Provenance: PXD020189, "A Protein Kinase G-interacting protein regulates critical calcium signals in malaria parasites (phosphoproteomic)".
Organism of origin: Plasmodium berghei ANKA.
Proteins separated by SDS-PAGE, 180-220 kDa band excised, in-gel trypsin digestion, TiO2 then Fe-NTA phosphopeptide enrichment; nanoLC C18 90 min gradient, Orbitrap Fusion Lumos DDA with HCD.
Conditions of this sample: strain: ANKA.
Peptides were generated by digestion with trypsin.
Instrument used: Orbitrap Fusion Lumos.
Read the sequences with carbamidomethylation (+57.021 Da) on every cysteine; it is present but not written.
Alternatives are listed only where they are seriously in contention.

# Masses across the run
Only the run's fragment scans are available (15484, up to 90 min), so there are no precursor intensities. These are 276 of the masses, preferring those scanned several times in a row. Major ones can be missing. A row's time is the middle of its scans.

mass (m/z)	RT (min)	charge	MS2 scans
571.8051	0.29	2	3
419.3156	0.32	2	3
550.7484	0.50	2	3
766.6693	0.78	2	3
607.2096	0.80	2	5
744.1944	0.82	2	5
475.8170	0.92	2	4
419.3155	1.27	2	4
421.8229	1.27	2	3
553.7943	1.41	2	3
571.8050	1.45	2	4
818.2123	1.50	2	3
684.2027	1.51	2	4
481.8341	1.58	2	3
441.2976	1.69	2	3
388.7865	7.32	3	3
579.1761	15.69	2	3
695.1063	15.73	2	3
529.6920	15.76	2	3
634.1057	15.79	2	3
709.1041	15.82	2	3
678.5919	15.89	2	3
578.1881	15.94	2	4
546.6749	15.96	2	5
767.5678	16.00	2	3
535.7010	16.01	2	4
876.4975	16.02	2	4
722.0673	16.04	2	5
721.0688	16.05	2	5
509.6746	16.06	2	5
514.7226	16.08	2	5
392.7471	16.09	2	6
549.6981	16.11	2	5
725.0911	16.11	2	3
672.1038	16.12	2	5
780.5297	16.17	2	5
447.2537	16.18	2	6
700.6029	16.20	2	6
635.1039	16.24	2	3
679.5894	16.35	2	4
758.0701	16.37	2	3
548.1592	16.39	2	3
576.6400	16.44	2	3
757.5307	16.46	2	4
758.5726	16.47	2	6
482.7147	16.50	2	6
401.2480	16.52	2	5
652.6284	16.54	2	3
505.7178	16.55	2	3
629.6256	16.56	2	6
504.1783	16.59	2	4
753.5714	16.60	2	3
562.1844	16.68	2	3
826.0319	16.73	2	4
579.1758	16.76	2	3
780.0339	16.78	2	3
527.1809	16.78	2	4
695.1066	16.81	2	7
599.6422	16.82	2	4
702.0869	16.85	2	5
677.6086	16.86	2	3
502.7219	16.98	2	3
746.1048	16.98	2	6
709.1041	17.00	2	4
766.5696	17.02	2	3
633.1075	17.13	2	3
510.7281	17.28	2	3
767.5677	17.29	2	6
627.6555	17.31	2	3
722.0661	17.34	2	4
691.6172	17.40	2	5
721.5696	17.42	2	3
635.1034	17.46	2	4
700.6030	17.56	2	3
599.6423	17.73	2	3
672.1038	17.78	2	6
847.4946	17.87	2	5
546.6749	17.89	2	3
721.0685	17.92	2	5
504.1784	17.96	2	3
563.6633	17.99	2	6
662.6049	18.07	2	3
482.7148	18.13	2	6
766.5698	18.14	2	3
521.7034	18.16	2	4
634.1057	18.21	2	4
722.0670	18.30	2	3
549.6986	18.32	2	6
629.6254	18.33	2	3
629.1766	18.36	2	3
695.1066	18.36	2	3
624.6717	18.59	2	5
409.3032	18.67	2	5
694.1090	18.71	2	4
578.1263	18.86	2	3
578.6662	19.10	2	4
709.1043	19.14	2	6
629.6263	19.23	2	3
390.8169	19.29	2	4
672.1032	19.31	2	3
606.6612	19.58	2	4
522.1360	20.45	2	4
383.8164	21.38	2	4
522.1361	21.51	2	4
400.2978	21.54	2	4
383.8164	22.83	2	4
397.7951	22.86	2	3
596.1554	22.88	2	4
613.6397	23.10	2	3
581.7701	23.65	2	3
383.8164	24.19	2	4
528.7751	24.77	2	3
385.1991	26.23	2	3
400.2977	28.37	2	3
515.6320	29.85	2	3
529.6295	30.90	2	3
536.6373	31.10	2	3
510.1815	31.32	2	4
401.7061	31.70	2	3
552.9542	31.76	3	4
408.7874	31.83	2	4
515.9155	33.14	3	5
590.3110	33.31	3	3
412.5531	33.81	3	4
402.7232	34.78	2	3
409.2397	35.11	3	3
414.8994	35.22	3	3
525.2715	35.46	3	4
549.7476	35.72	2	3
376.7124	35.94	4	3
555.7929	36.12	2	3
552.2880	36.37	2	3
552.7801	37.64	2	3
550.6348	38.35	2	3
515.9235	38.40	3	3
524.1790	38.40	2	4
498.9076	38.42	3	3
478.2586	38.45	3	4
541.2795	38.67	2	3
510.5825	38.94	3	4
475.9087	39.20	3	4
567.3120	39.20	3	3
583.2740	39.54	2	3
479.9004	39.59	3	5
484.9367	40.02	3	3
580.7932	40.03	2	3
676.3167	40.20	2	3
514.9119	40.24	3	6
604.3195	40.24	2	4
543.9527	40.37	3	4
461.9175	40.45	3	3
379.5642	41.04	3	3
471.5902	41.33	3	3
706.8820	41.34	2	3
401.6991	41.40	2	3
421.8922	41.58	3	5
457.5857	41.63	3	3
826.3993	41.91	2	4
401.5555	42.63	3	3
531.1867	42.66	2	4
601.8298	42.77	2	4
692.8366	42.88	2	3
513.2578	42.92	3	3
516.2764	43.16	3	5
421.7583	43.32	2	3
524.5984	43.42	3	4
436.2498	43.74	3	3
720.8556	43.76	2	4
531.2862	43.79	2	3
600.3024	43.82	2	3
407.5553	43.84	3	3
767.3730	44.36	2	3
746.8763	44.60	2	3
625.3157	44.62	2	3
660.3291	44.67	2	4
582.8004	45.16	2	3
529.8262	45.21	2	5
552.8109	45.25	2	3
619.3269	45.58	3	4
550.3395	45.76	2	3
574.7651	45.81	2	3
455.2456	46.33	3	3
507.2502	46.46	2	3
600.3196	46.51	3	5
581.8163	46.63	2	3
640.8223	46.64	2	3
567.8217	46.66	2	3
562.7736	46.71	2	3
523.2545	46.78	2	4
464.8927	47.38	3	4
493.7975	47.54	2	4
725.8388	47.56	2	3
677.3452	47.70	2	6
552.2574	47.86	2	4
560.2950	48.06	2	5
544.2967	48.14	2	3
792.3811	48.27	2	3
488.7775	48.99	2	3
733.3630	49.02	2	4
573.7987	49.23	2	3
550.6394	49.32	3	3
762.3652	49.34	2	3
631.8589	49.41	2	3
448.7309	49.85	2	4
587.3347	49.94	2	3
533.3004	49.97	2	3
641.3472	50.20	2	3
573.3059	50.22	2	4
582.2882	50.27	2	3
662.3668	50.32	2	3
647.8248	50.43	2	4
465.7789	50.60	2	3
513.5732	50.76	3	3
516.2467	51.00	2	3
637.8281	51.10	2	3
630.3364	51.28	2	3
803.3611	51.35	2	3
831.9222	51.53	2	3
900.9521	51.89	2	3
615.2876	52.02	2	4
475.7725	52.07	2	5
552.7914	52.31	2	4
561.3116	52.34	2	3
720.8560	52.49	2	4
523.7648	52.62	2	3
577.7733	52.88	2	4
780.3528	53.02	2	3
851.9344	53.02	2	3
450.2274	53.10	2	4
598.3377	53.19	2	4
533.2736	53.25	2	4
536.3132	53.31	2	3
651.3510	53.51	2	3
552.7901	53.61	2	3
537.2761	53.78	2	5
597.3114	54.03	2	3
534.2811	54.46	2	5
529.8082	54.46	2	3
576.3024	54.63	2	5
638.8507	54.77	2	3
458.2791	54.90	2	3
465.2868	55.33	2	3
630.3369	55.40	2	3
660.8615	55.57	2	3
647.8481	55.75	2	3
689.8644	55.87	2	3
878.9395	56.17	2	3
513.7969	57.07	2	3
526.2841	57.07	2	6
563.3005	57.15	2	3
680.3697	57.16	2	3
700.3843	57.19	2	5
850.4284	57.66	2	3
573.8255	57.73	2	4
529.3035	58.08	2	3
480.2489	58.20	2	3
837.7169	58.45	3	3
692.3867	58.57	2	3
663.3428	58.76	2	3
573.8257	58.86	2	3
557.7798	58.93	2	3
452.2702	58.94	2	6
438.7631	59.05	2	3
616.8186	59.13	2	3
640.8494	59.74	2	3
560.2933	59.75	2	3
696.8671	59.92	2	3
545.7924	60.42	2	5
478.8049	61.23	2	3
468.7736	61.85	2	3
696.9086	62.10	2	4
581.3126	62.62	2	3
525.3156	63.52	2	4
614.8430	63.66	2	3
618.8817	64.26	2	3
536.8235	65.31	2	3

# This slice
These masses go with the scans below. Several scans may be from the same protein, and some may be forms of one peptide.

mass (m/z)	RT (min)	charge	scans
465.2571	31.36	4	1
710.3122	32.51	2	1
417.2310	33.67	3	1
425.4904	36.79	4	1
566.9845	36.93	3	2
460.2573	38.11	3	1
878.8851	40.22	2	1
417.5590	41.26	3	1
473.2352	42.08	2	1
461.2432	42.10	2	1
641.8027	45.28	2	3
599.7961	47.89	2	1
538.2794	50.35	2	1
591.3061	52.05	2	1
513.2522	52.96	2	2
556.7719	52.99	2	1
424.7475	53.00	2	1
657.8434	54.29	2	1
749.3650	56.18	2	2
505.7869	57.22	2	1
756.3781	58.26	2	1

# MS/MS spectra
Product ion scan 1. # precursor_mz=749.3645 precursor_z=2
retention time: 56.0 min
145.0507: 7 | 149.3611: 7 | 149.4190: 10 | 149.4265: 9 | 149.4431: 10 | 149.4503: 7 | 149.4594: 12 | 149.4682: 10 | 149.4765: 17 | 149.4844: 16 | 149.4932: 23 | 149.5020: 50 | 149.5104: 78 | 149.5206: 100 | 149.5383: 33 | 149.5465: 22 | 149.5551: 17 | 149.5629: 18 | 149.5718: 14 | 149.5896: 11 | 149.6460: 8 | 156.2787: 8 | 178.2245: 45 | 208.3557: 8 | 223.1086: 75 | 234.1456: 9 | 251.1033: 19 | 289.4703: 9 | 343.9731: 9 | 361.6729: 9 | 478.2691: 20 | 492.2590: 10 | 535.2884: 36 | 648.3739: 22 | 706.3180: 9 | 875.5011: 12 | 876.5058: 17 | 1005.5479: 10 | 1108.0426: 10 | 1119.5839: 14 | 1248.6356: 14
Peak assignments: 223.1086 is a2 | 234.1456 is y2 | 251.1033 is b2 | 478.2691 is y4 | 535.2884 is y5 | 648.3739 is y6 | 875.5011 is y8
Best hit: SYENENIIGPFSK
Match probability: 99%
Protein: Structural maintenance of chromosomes protein 1, putative (PBANKA_0917500, A0A509APU6)

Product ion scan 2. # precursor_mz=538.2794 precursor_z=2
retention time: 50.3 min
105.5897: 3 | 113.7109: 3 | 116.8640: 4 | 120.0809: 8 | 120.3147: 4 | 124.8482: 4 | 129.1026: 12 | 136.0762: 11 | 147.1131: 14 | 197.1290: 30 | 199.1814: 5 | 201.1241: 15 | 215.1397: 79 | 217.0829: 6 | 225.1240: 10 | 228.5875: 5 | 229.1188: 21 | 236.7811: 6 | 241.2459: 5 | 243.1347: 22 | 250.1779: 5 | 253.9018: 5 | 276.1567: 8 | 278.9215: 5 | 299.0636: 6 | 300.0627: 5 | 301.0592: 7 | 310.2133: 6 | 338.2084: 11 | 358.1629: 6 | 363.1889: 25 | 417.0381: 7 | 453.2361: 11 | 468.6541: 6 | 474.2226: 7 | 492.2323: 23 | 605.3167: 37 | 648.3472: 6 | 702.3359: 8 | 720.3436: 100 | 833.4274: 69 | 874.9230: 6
Peak assignments: 129.1026 is y1-H2O | 147.1131 is y1 | 201.1241 is int ID-CO | 215.1397 is a2 | 217.0829 is int ES | 225.1240 is b2-H2O | 229.1188 is int ID | 243.1347 is b2 | 276.1567 is y2 | 338.2084 is b3-H2O | 358.1629 is int DLE | 363.1889 is y3 | 453.2361 is b4-H2O | 474.2226 is y4-H2O | 492.2323 is y4 | 605.3167 is y5 | 702.3359 is y6-H2O | 720.3436 is y6 | 833.4274 is y7
Best hit: ELIDLESEK
Match probability: 99%
Protein: Structural maintenance of chromosomes protein 1, putative (PBANKA_0917500, A0A509APU6)

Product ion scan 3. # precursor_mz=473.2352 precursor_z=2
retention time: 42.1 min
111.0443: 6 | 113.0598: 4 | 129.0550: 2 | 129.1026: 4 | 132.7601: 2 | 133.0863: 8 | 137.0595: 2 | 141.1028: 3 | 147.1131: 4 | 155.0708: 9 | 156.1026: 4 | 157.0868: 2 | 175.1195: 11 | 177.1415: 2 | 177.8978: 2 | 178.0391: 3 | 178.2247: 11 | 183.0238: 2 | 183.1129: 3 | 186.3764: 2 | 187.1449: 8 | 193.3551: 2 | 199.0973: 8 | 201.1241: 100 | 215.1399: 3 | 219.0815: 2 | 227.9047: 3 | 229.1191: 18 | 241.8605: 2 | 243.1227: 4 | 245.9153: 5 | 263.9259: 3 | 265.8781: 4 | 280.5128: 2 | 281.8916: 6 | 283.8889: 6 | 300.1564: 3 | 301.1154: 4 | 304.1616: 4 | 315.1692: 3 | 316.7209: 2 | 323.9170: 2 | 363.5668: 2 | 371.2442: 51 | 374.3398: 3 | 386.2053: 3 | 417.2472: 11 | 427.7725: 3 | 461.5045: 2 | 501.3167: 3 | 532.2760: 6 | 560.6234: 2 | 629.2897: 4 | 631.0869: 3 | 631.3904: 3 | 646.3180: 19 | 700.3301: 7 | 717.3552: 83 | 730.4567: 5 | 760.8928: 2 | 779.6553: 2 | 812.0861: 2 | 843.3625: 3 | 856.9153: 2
Peak assignments: 175.1195 is y1 | 201.1241 is a2 | 229.1191 is b2 | 300.1564 is b3 | 301.1154 is int AND | 304.1616 is y2 | 417.2472 is y3 | 532.2760 is y4 | 629.2897 is y5-NH3 | 646.3180 is y5 | 700.3301 is y6-NH3 | 717.3552 is y6
Best hit: DIANDLER
Match probability: 99%
Protein: Structural maintenance of chromosomes protein 1, putative (PBANKA_0917500, A0A509APU6)

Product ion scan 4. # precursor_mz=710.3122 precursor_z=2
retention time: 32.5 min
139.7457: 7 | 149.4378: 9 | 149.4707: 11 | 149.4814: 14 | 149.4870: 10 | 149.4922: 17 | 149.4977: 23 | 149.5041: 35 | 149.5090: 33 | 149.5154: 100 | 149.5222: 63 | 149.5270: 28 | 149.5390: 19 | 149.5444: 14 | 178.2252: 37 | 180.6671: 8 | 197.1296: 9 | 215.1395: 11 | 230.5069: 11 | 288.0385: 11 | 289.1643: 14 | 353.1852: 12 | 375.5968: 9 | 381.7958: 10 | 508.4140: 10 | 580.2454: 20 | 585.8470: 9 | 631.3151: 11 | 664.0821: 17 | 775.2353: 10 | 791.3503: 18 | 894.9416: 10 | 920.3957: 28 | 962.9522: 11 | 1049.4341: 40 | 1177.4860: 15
Peak assignments: 215.1395 is a2 | 289.1643 is y2 | 353.1852 is b3-H2O | 580.2454 is y9-H2O²⁺ | 631.3151 is y5 | 791.3503 is y6 | 920.3957 is y7 | 1049.4341 is y8 | 1177.4860 is y9
Best hit: ELQEECDNINR
Match probability: 99%
Protein: Structural maintenance of chromosomes protein 1, putative (PBANKA_0917500, A0A509APU6)

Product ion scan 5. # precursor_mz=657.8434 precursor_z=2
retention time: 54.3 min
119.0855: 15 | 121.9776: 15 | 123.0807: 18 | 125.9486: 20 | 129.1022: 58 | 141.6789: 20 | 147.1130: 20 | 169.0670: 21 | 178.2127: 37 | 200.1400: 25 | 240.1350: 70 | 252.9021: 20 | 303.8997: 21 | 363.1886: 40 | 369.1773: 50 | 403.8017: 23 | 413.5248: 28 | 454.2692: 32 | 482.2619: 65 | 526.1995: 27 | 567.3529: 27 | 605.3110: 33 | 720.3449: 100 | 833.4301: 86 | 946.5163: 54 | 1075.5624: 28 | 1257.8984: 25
Relative to scan 2, the neutral mass is about 239.13 Da heavier. Shared peaks include scan 2's y1, y3, y5, y6 and y7. Moved by the same mass: that scan's b2 to 482.2619 (b4 here).
Peak assignments: 129.1022 is y1-H2O | 147.1130 is y1 | 240.1350 is b2 | 363.1886 is y3 | 369.1773 is b3 | 454.2692 is a4 | 482.2619 is b4 | 605.3110 is y5 | 720.3449 is y6 | 833.4301 is y7 | 946.5163 is y8 | 1075.5624 is y9
Best hit: [Gln->pyro-Glu]-QKELIDLESEK
Match probability: 99%
Protein: Structural maintenance of chromosomes protein 1, putative (PBANKA_0917500, A0A509APU6)

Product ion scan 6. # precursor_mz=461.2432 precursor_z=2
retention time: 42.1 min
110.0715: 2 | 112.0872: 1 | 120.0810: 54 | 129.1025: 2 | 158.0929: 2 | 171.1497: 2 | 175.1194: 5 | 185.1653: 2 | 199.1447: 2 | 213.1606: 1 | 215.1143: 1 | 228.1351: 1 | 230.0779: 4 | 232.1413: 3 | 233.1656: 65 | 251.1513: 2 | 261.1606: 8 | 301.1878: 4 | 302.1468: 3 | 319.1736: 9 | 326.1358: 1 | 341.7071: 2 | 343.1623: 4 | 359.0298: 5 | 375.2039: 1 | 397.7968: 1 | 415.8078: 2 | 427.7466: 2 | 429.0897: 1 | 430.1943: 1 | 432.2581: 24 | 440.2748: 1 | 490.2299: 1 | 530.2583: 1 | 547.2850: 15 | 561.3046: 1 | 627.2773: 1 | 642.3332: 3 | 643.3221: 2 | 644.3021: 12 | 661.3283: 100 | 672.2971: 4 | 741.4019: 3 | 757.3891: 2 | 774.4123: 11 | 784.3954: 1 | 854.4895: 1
Peak assignments: 112.0872 is immonium R-NH3 | 120.0810 is immonium F | 158.0929 is y1-NH3 | 175.1194 is y1 | 215.1143 is y2-NH3 | 228.1351 is int IN | 230.0779 is int ND | 232.1413 is y2 | 233.1656 is a2 | 261.1606 is b2 | 302.1468 is y3-NH3 | 319.1736 is y3 | 343.1623 is int IND | 375.2039 is b3 | 430.1943 is int NDLS | 432.2581 is y4 | 490.2299 is b4 | 530.2583 is y5-NH3 | 547.2850 is y5 | 643.3221 is y6-H2O | 644.3021 is y6-NH3 | 661.3283 is y6 | 757.3891 is y7-NH3 | 774.4123 is y7
Best hit: FINDLSGR
Match probability: 99%
Protein: Structural maintenance of chromosomes protein 1, putative (PBANKA_0917500, A0A509APU6)

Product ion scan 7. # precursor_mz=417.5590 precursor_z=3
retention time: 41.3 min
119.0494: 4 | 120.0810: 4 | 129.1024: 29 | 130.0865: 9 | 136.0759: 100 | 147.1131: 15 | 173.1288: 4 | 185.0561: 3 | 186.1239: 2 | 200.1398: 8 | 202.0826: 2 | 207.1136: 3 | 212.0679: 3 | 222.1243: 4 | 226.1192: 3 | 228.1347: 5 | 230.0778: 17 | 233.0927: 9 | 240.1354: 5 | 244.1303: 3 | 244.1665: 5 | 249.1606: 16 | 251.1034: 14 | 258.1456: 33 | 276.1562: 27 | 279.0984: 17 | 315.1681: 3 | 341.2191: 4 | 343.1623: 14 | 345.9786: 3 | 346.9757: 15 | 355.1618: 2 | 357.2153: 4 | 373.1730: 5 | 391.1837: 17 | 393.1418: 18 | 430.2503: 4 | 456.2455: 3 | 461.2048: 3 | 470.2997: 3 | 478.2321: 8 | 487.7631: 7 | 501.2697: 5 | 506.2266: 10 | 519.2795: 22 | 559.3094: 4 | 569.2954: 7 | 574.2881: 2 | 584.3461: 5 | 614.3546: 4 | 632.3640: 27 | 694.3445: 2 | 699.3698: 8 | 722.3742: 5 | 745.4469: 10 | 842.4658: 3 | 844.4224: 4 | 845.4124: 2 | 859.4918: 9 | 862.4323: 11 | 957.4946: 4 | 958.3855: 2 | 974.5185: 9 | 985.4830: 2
Peak assignments: 129.1024 is y1-H2O | 130.0865 is y1-NH3 | 136.0759 is immonium Y | 147.1131 is y1 | 200.1398 is int NL-CO | 202.0826 is int DN-CO | 228.1347 is int NL | 230.0778 is int DN | 244.1303 is int KD | 249.1606 is a2 | 251.1034 is int YD-CO | 258.1456 is y2-H2O | 276.1562 is y2 | 279.0984 is int YD | 341.2191 is int NLI | 343.1623 is int DNL | 357.2153 is int IKD | 373.1730 is y3-H2O | 391.1837 is y3 | 393.1418 is int YDN | 430.2503 is y7²⁺ | 456.2455 is int DNLI | 470.2997 is int LIKD | 478.2321 is a4 | 487.7631 is y8²⁺ | 501.2697 is y4-H2O | 506.2266 is b4 | 519.2795 is y4 | 569.2954 is y9²⁺ | 614.3546 is y5-H2O | 632.3640 is y5 | 745.4469 is y6 | 859.4918 is y7 | 974.5185 is y8
Best hit: IYDNLIKDEK
Match probability: 99%
Protein: Structural maintenance of chromosomes protein 1, putative (PBANKA_0917500, A0A509APU6)

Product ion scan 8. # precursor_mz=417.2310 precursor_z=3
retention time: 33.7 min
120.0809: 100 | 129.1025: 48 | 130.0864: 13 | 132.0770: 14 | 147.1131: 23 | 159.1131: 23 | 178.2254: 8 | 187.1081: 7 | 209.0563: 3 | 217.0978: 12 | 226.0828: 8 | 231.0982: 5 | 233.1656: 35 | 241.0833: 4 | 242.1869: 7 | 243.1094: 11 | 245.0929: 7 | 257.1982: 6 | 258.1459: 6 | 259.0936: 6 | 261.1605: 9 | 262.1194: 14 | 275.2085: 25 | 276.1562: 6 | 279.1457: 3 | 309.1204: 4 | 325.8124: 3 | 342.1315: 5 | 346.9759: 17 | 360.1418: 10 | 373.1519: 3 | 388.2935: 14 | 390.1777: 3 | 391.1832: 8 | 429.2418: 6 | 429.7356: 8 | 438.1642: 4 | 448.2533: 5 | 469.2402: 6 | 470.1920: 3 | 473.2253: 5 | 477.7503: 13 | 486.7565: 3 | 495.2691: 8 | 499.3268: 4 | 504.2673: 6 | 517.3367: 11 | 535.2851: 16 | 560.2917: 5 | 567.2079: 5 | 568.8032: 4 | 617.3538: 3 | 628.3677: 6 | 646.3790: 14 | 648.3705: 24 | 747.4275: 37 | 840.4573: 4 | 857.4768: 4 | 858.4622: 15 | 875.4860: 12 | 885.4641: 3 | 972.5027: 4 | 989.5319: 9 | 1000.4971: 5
Peak assignments: 120.0809 is immonium F | 129.1025 is y1-H2O | 130.0864 is y1-NH3 | 147.1131 is y1 | 231.0982 is int TE | 233.1656 is a2 | 241.0833 is int EE-H2O | 242.1869 is int IK | 243.1094 is int NQ | 257.1982 is y2-H2O | 259.0936 is int EE | 261.1605 is b2 | 262.1194 is int FN | 275.2085 is y2 | 342.1315 is int TEE-H2O | 360.1418 is int TEE | 388.2935 is y3 | 390.1777 is int FNQ | 429.2418 is y7-H2O²⁺ | 429.7356 is y7-NH3²⁺ | 473.2253 is int TEEI | 486.7565 is y8-NH3²⁺ | 495.2691 is y8²⁺ | 499.3268 is y4-H2O | 517.3367 is y4 | 560.2917 is y9-NH3²⁺ | 568.8032 is y9²⁺ | 628.3677 is y5-H2O | 646.3790 is y5 | 747.4275 is y6 | 857.4768 is y7-H2O | 858.4622 is y7-NH3 | 875.4860 is y7 | 972.5027 is y8-NH3 | 989.5319 is y8
Best hit: IFNQTEEIKK
Match probability: 99%
Protein: Structural maintenance of chromosomes protein 1, putative (PBANKA_0917500, A0A509APU6)

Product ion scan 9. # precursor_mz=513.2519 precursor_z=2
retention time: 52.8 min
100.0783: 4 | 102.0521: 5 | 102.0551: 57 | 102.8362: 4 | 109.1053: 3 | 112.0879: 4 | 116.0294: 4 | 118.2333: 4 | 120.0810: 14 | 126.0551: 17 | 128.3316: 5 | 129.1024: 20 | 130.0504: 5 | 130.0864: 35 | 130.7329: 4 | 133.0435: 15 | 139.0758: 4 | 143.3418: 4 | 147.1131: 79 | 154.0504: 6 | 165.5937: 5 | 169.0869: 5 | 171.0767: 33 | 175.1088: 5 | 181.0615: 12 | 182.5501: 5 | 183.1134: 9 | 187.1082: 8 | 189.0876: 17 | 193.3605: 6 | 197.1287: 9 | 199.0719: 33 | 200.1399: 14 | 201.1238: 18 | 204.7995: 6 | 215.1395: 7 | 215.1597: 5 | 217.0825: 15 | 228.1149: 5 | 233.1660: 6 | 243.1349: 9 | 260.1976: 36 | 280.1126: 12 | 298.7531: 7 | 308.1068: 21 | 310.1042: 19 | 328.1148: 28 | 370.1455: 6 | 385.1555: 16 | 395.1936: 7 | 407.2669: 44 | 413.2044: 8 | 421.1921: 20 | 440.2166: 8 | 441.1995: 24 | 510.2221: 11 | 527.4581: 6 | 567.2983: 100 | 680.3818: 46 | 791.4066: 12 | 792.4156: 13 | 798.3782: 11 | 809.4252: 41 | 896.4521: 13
Peak assignments: 102.0551 is a1 | 120.0810 is immonium F | 129.1024 is y1-H2O | 130.0864 is y1-NH3 | 133.0435 is immonium C(cam) | 147.1131 is y1 | 189.0876 is a2 | 199.0719 is b2-H2O | 215.1395 is int EL-CO | 217.0825 is b2 | 243.1349 is int EL | 260.1976 is y2 | 280.1126 is int CF-CO | 308.1068 is int CF | 328.1148 is b3-H2O | 407.2669 is y3 | 421.1921 is int LCF | 440.2166 is y7-NH3²⁺ | 441.1995 is b4-H2O | 567.2983 is y4 | 680.3818 is y5 | 791.4066 is y6-H2O | 809.4252 is y6 | 896.4521 is y7
Best hit: ESELCFIK
Match probability: 99%
Protein: Structural maintenance of chromosomes protein 1, putative (PBANKA_0917500, A0A509APU6)

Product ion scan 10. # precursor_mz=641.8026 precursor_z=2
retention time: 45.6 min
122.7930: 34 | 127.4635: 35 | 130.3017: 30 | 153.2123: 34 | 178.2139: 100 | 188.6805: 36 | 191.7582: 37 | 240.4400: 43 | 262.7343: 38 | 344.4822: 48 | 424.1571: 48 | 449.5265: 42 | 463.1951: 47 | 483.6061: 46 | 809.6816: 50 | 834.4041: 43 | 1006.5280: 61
Peak assignments: 424.1571 is b3 | 1006.5280 is y8
Best hit: M[Oxidation]EFEQEVLNK
Match probability: 60%
Protein: Structural maintenance of chromosomes protein 1, putative (PBANKA_0917500, A0A509APU6), if the peptide is right

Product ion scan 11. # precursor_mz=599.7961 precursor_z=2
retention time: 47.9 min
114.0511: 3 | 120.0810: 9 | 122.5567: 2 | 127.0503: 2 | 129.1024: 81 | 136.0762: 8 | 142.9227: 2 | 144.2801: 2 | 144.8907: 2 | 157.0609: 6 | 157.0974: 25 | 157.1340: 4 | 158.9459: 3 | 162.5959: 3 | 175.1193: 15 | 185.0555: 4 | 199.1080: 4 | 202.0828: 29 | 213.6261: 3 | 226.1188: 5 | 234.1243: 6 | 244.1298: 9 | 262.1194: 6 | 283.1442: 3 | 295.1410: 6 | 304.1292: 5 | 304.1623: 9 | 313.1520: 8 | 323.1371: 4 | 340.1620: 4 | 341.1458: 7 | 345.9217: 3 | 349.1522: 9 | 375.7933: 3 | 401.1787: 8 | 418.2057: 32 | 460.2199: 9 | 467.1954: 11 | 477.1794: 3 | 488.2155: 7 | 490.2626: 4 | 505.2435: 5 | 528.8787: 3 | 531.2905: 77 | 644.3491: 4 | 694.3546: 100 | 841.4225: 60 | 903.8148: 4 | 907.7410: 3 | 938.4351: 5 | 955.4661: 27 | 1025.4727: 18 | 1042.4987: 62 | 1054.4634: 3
Peak assignments: 120.0810 is immonium F | 129.1024 is a2 | 136.0762 is immonium Y | 157.0974 is b2 | 175.1193 is y1 | 202.0828 is int SN | 226.1188 is b3-H2O | 234.1243 is int NF-CO | 244.1298 is b3 | 262.1194 is int NF | 304.1623 is y2 | 340.1620 is b4-H2O | 341.1458 is b4-NH3 | 349.1522 is int SNF | 401.1787 is y3-NH3 | 418.2057 is y3 | 488.2155 is b5-NH3 | 505.2435 is b5 | 531.2905 is y4 | 694.3546 is y5 | 841.4225 is y6 | 938.4351 is y7-NH3 | 955.4661 is y7 | 1025.4727 is y8-NH3 | 1042.4987 is y8
Best hit: GVSNFYINER
Match probability: 99%
Protein: Structural maintenance of chromosomes protein 1, putative (PBANKA_0917500, A0A509APU6)

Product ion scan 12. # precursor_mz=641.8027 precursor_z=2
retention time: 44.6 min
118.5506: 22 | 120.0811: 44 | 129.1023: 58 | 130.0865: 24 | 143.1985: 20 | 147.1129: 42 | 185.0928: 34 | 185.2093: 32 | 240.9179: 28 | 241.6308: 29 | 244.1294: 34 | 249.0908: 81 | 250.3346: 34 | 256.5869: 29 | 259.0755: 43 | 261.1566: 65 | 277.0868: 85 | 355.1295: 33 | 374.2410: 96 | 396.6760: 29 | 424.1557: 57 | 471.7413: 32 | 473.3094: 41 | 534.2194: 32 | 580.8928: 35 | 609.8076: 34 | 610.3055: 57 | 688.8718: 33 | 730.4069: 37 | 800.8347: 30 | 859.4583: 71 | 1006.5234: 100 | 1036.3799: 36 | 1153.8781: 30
Peak assignments: 120.0811 is immonium F | 129.1023 is y1-H2O | 130.0865 is y1-NH3 | 147.1129 is y1 | 244.1294 is y2-NH3 | 249.0908 is a2 | 259.0755 is b2-H2O | 261.1566 is y2 | 277.0868 is b2 | 374.2410 is y3 | 424.1557 is b3 | 473.3094 is y4 | 534.2194 is int EFEQ | 609.8076 is p-CH4SO²⁺ | 730.4069 is y6 | 859.4583 is y7 | 1006.5234 is y8
Best hit: M[Oxidation]EFEQEVLNK
Match probability: 99%
Protein: Structural maintenance of chromosomes protein 1, putative (PBANKA_0917500, A0A509APU6)

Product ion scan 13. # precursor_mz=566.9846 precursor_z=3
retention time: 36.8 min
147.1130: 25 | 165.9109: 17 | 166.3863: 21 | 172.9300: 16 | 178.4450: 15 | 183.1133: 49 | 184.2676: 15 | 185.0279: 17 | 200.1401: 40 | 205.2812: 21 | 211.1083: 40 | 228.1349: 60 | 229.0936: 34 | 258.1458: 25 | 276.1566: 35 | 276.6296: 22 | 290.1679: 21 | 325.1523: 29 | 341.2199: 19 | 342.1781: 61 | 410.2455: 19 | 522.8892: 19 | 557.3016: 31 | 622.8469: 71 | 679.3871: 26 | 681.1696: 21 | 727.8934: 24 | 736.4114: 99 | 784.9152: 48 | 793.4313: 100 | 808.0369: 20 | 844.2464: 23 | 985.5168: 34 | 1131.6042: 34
Peak assignments: 147.1130 is y1 | 200.1401 is a2 | 211.1083 is b2-NH3 | 228.1349 is b2 | 229.0936 is int NN | 258.1458 is y2-H2O | 276.1566 is y2 | 325.1523 is b3-NH3 | 341.2199 is int NLI | 342.1781 is b3 | 557.3016 is y9-H2O²⁺ | 622.8469 is y10²⁺ | 679.3871 is y11²⁺ | 727.8934 is y12-NH3²⁺ | 736.4114 is y12²⁺ | 784.9152 is y13-NH3²⁺ | 793.4313 is y13²⁺ | 1131.6042 is y9
Best hit: LNNLIEQDKNKIEK
Match probability: 99%
Protein: Structural maintenance of chromosomes protein 1, putative (PBANKA_0917500, A0A509APU6)

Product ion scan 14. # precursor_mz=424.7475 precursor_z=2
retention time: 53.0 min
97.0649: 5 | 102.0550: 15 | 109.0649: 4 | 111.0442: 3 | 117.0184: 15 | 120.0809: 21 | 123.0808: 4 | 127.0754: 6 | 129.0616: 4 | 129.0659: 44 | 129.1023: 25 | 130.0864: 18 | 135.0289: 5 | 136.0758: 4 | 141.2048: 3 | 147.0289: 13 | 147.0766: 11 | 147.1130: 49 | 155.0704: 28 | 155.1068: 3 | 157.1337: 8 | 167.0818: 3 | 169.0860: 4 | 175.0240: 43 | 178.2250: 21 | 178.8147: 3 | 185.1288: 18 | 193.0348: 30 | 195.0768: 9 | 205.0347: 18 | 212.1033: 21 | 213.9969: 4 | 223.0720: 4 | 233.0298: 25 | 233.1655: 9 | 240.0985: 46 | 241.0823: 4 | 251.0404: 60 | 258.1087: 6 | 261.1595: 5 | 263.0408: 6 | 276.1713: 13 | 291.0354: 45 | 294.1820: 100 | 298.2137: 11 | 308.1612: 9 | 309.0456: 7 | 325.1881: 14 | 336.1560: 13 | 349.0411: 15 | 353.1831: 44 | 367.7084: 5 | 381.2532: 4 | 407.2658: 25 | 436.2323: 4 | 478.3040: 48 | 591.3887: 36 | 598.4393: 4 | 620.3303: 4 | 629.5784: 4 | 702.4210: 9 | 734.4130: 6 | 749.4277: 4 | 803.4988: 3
Peak assignments: 102.0550 is a1 | 120.0809 is immonium F | 129.1023 is y1-H2O | 130.0864 is y1-NH3 | 147.1130 is y1 | 157.1337 is int LA-CO | 185.1288 is int LA | 233.1655 is int IF-CO | 240.0985 is b2-H2O | 241.0823 is b2-NH3 | 258.1087 is b2 | 261.1595 is int IF | 276.1713 is y2-H2O | 294.1820 is y2 | 298.2137 is int LAI | 353.1831 is b3-H2O | 407.2658 is y3 | 478.3040 is y4 | 591.3887 is y5 | 702.4210 is y6-NH3
Best hit: EQLAIFK
Match probability: 95%
Protein: Structural maintenance of chromosomes protein 1, putative (PBANKA_0917500, A0A509APU6)

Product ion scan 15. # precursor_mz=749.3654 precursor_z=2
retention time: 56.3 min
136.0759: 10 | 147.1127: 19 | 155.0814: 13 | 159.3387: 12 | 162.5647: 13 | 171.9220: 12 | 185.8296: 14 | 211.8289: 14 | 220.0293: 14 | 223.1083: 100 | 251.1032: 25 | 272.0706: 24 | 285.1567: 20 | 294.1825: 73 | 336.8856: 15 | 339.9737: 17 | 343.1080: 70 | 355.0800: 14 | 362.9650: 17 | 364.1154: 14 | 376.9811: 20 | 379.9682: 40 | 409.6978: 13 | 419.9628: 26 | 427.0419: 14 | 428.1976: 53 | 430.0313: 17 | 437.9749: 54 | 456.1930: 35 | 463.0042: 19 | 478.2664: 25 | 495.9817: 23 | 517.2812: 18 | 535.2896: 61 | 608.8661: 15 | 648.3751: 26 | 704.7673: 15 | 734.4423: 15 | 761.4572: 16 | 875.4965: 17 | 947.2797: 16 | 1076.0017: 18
The same precursor as scan 1 and at about the same time. Recurring here: scan 1's b2, y4, y5, y6 and y8.
Peak assignments: 136.0759 is immonium Y | 147.1127 is y1 | 223.1083 is a2 | 251.1032 is b2 | 478.2664 is y4 | 517.2812 is y5-H2O | 535.2896 is y5 | 648.3751 is y6 | 761.4572 is y7 | 875.4965 is y8
Best hit: SYENENIIGPFSK
Match probability: 99%
Protein: Structural maintenance of chromosomes protein 1, putative (PBANKA_0917500, A0A509APU6)

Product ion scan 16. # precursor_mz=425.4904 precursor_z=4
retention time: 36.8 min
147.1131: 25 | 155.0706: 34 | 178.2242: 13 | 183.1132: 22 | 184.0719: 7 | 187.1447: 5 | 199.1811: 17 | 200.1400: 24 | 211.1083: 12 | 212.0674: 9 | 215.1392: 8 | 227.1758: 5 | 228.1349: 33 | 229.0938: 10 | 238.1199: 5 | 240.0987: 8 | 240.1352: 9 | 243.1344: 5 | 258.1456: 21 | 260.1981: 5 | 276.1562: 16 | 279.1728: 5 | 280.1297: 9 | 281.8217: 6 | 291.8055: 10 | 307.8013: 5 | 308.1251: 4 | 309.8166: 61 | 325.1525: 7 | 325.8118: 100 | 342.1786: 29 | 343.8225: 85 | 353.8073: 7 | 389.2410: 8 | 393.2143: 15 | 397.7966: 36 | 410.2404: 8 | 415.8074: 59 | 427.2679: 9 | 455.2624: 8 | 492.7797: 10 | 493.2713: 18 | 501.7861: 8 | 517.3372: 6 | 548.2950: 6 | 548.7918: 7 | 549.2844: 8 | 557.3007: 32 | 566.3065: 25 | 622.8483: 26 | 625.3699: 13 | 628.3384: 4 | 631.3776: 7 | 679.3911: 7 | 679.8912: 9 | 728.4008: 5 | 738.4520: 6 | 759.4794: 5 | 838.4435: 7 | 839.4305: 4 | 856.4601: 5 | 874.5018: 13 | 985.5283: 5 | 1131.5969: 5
The same neutral mass as scan 13, at another charge and at about the same time. Shared peaks include that scan's b2, b3, y1, y2, y9, y10²⁺ and y11²⁺.
Peak assignments: 147.1131 is y1 | 200.1400 is a2 | 211.1083 is b2-NH3 | 228.1349 is b2 | 258.1456 is y2-H2O | 276.1562 is y2 | 325.1525 is b3-NH3 | 342.1786 is b3 | 389.2410 is y3 | 427.2679 is a4 | 455.2624 is b4 | 492.7797 is y8-H2O²⁺ | 493.2713 is y8-NH3²⁺ | 501.7861 is y8²⁺ | 517.3372 is y4 | 557.3007 is y9-H2O²⁺ | 566.3065 is y9²⁺ | 622.8483 is y10²⁺ | 631.3776 is y5 | 679.3911 is y11²⁺ | 679.8912 is y11²⁺ 13C | 759.4794 is y6 | 874.5018 is y7 | 985.5283 is y8-NH3 | 1131.5969 is y9
Best hit: LNNLIEQDKNKIEK
Match probability: 99%
Protein: Structural maintenance of chromosomes protein 1, putative (PBANKA_0917500, A0A509APU6)

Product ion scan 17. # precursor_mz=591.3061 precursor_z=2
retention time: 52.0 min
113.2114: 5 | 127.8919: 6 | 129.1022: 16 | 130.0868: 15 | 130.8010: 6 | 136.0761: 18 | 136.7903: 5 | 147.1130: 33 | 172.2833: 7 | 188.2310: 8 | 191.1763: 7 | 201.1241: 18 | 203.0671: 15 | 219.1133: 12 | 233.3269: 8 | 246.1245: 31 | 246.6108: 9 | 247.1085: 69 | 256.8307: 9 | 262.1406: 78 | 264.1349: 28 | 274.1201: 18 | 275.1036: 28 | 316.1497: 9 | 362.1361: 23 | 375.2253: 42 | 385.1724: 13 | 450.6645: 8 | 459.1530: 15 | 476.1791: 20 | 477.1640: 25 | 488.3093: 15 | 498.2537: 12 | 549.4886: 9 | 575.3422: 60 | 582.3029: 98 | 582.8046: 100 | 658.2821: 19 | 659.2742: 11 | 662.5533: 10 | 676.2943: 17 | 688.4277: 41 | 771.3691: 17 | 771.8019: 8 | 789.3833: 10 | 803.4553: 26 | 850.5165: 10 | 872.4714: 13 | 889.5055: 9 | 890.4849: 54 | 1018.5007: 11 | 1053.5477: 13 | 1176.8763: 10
Peak assignments: 129.1022 is y1-H2O | 130.0868 is y1-NH3 | 136.0761 is immonium Y | 147.1130 is y1 | 201.1241 is int LS | 203.0671 is int SD | 262.1406 is y2 | 264.1349 is a2 | 274.1201 is b2-H2O | 275.1036 is b2-NH3 | 316.1497 is int SDL | 362.1361 is b3-NH3 | 375.2253 is y3 | 476.1791 is b4-H2O | 477.1640 is b4-NH3 | 488.3093 is y4 | 575.3422 is y5 | 582.3029 is p-H2O²⁺ | 582.8046 is p-H2O²⁺ 13C | 676.2943 is b6-H2O | 688.4277 is y6 | 789.3833 is b7-H2O | 803.4553 is y7 | 872.4714 is y8-H2O | 890.4849 is y8 | 1053.5477 is y9
Best hit: QYSDLSIIDK
Match probability: 99%
Protein: Structural maintenance of chromosomes protein 1, putative (PBANKA_0917500, A0A509APU6)

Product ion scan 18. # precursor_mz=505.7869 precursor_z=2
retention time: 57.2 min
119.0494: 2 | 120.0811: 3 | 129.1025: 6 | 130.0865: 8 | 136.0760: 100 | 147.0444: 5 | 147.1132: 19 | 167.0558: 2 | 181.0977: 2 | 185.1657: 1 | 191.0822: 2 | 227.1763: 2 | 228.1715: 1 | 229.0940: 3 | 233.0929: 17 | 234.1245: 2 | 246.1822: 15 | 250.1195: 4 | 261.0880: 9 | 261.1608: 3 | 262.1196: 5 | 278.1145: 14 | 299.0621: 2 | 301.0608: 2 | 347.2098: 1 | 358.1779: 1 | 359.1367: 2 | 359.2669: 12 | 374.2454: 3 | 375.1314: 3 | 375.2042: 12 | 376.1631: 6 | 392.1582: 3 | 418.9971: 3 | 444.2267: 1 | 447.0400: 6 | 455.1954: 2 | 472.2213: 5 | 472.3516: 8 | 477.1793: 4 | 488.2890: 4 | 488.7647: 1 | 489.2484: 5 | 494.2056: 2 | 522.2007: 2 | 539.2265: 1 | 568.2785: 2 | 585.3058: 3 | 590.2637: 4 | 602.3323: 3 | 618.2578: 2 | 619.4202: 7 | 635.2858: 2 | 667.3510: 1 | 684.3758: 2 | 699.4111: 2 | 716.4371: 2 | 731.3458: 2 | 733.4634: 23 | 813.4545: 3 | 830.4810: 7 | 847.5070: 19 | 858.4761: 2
Peak assignments: 120.0811 is immonium F | 129.1025 is y1-H2O | 130.0865 is y1-NH3 | 136.0760 is immonium Y | 147.1132 is y1 | 227.1763 is int LL | 228.1715 is y2-H2O | 229.0940 is int NN | 234.1245 is int NF-CO | 246.1822 is y2 | 250.1195 is a2 | 261.0880 is b2-NH3 | 261.1608 is int FL | 262.1196 is int NF | 278.1145 is b2 | 359.2669 is y3 | 374.2454 is int FLL | 375.1314 is b3-NH3 | 375.2042 is int NFL | 376.1631 is int NNF | 392.1582 is b3 | 472.3516 is y4 | 488.2890 is int NFLL | 489.2484 is int NNFL | 522.2007 is b4-NH3 | 539.2265 is b4 | 619.4202 is y5 | 635.2858 is b5-NH3 | 716.4371 is y6-NH3 | 733.4634 is y6 | 830.4810 is y7-NH3 | 847.5070 is y7
Best hit: YNNFLLVK
Match probability: 99%
Protein: Structural maintenance of chromosomes protein 1, putative (PBANKA_0917500, A0A509APU6)

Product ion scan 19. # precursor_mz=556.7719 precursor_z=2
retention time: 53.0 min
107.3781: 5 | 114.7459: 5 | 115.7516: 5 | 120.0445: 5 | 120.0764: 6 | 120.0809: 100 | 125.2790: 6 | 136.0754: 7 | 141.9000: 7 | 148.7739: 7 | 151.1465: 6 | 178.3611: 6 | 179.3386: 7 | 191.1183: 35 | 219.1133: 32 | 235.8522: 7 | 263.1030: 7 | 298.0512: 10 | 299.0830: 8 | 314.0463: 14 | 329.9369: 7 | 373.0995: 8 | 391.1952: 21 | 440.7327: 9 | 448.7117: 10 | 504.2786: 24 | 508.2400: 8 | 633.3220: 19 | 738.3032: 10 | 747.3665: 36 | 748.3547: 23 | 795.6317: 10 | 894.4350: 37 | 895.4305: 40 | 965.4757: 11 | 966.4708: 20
Peak assignments: 120.0809 is immonium F | 191.1183 is a2 | 219.1133 is b2 | 391.1952 is y3 | 504.2786 is y4 | 633.3220 is y5 | 747.3665 is y6 | 894.4350 is y7 | 895.4305 is y7 13C | 965.4757 is y8
Best hit: FAFNEISER
Match probability: 99%
Protein: Structural maintenance of chromosomes protein 1, putative (PBANKA_0917500, A0A509APU6)

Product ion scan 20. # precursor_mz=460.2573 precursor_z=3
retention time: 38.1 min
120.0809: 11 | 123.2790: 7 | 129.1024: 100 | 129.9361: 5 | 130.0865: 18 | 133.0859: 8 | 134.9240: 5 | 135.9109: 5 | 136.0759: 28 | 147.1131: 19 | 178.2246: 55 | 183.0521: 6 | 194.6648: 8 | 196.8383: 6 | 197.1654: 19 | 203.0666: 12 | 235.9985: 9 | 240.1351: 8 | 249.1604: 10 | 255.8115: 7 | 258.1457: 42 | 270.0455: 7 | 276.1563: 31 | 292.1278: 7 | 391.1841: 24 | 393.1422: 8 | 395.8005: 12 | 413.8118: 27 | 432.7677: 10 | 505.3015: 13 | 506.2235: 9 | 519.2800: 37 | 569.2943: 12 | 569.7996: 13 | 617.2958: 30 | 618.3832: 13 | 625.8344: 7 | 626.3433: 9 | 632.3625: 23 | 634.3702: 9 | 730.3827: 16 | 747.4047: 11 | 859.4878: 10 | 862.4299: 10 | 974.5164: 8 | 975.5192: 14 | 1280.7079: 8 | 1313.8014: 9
Relative to scan 7, the neutral mass is about 128.09 Da heavier. Recurring here: that scan's y1, y2, y3, y4, y5, y7, y8 and y9²⁺.
Peak assignments: 129.1024 is y1-H2O | 130.0865 is y1-NH3 | 136.0759 is immonium Y | 147.1131 is y1 | 258.1457 is y2-H2O | 276.1563 is y2 | 391.1841 is y3 | 393.1422 is int YDN | 506.2235 is int IYDN | 519.2800 is y4 | 569.2943 is y9²⁺ | 569.7996 is y9²⁺ 13C | 617.2958 is b5-NH3 | 625.8344 is y10²⁺ | 632.3625 is y5 | 730.3827 is b6-NH3 | 747.4047 is b6 | 859.4878 is y7 | 974.5164 is y8
Best hit: KIYDNLIKDEK
Match probability: 99%
Protein: Structural maintenance of chromosomes protein 1, putative (PBANKA_0917500, A0A509APU6)

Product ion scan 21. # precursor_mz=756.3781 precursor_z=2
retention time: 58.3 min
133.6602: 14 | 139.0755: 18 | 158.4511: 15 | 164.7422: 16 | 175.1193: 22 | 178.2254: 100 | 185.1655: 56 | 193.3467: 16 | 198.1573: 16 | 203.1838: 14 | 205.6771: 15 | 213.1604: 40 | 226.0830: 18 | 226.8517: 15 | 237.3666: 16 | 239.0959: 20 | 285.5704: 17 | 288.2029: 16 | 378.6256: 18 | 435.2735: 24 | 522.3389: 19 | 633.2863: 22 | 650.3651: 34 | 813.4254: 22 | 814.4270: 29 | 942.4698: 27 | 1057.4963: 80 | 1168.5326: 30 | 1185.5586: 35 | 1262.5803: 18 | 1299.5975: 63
Peak assignments: 175.1193 is y1 | 185.1655 is a2 | 213.1604 is b2 | 288.2029 is y2 | 435.2735 is y3 | 650.3651 is y5 | 813.4254 is y6 | 942.4698 is y7 | 1057.4963 is y8 | 1168.5326 is y9-NH3 | 1185.5586 is y9 | 1299.5975 is y10
Best hit: LVNQDEYTNFLR
Match probability: 99%
Protein: Structural maintenance of chromosomes protein 1, putative (PBANKA_0917500, A0A509APU6)

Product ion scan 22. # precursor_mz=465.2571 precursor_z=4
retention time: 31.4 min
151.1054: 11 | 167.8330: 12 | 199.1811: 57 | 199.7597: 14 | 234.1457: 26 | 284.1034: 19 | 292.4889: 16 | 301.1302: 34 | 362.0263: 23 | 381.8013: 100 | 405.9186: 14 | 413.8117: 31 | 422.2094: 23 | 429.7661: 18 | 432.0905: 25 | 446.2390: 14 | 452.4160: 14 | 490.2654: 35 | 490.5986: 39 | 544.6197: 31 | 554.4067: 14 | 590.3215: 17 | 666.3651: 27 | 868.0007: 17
Peak assignments: 199.1811 is a2 | 234.1457 is y2 | 490.2654 is y12³⁺ | 490.5986 is y12³⁺ 13C | 544.6197 is y13³⁺ | 590.3215 is y5 | 666.3651 is y11²⁺
Best hit: LIYHKENEKIENISK
Match probability: 90%
Protein: Structural maintenance of chromosomes protein 1, putative (PBANKA_0917500, A0A509APU6)

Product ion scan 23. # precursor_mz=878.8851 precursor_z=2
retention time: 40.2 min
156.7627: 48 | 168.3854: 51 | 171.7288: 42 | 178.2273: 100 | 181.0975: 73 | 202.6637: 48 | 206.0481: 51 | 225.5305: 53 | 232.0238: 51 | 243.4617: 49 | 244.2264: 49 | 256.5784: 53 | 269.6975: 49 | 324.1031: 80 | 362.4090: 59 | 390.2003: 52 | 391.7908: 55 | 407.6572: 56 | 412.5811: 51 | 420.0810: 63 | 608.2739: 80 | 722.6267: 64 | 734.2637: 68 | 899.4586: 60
Peak assignments: 324.1031 is b2 | 390.2003 is y3 | 608.2739 is y5 | 899.4586 is y8-CH4SO
Best hit: YCQDNLNQIM[Oxidation]ANEK
Match probability: 60%
Protein: Structural maintenance of chromosomes protein 1, putative (PBANKA_0917500, A0A509APU6), if the peptide is right

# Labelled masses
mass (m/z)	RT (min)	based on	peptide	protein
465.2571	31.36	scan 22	LIYHKENEKIENISK	Structural maintenance of chromosomes protein 1, putative (A0A509APU6)
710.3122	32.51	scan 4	ELQEECDNINR	Structural maintenance of chromosomes protein 1, putative (A0A509APU6)
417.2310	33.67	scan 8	IFNQTEEIKK	Structural maintenance of chromosomes protein 1, putative (A0A509APU6)
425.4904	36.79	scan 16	LNNLIEQDKNKIEK	Structural maintenance of chromosomes protein 1, putative (A0A509APU6)
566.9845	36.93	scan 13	LNNLIEQDKNKIEK	Structural maintenance of chromosomes protein 1, putative (A0A509APU6)
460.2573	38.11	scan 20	KIYDNLIKDEK	Structural maintenance of chromosomes protein 1, putative (A0A509APU6)
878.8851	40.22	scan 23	YCQDNLNQIM[Oxidation]ANEK (uncertain)	Structural maintenance of chromosomes protein 1, putative (A0A509APU6), if the peptide is right
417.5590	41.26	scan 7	IYDNLIKDEK	Structural maintenance of chromosomes protein 1, putative (A0A509APU6)
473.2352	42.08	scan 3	DIANDLER	Structural maintenance of chromosomes protein 1, putative (A0A509APU6)
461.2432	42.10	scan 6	FINDLSGR	Structural maintenance of chromosomes protein 1, putative (A0A509APU6)
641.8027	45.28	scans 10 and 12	M[Oxidation]EFEQEVLNK	Structural maintenance of chromosomes protein 1, putative (A0A509APU6)
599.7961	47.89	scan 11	GVSNFYINER	Structural maintenance of chromosomes protein 1, putative (A0A509APU6)
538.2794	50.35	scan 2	ELIDLESEK	Structural maintenance of chromosomes protein 1, putative (A0A509APU6)
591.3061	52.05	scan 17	QYSDLSIIDK	Structural maintenance of chromosomes protein 1, putative (A0A509APU6)
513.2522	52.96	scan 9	ESELCFIK	Structural maintenance of chromosomes protein 1, putative (A0A509APU6)
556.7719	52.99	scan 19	FAFNEISER	Structural maintenance of chromosomes protein 1, putative (A0A509APU6)
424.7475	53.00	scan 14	EQLAIFK	Structural maintenance of chromosomes protein 1, putative (A0A509APU6)
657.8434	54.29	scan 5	[Gln->pyro-Glu]-QKELIDLESEK	Structural maintenance of chromosomes protein 1, putative (A0A509APU6)
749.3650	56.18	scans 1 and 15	SYENENIIGPFSK	Structural maintenance of chromosomes protein 1, putative (A0A509APU6)
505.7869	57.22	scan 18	YNNFLLVK	Structural maintenance of chromosomes protein 1, putative (A0A509APU6)
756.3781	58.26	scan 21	LVNQDEYTNFLR	Structural maintenance of chromosomes protein 1, putative (A0A509APU6)

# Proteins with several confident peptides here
- Scans 1, 2, 3, 4, 5, 6, 7, 8, 9, 11, 12, 13, 14, 15, 16, 17, 18, 19, 20, 21 and 22: 19 peptides of Structural maintenance of chromosomes protein 1, putative (PBANKA_0917500, A0A509APU6). These scans cover residues 249-256, 265-277, 315-329, 356-377, 495-501, 505-514, 517-524, 588-595, 617-626, 634-644, 713-723, 726-745, 749-762, 846-853 and 915-924 of its 1620 residues. Scans 10 and 23 may belong here too.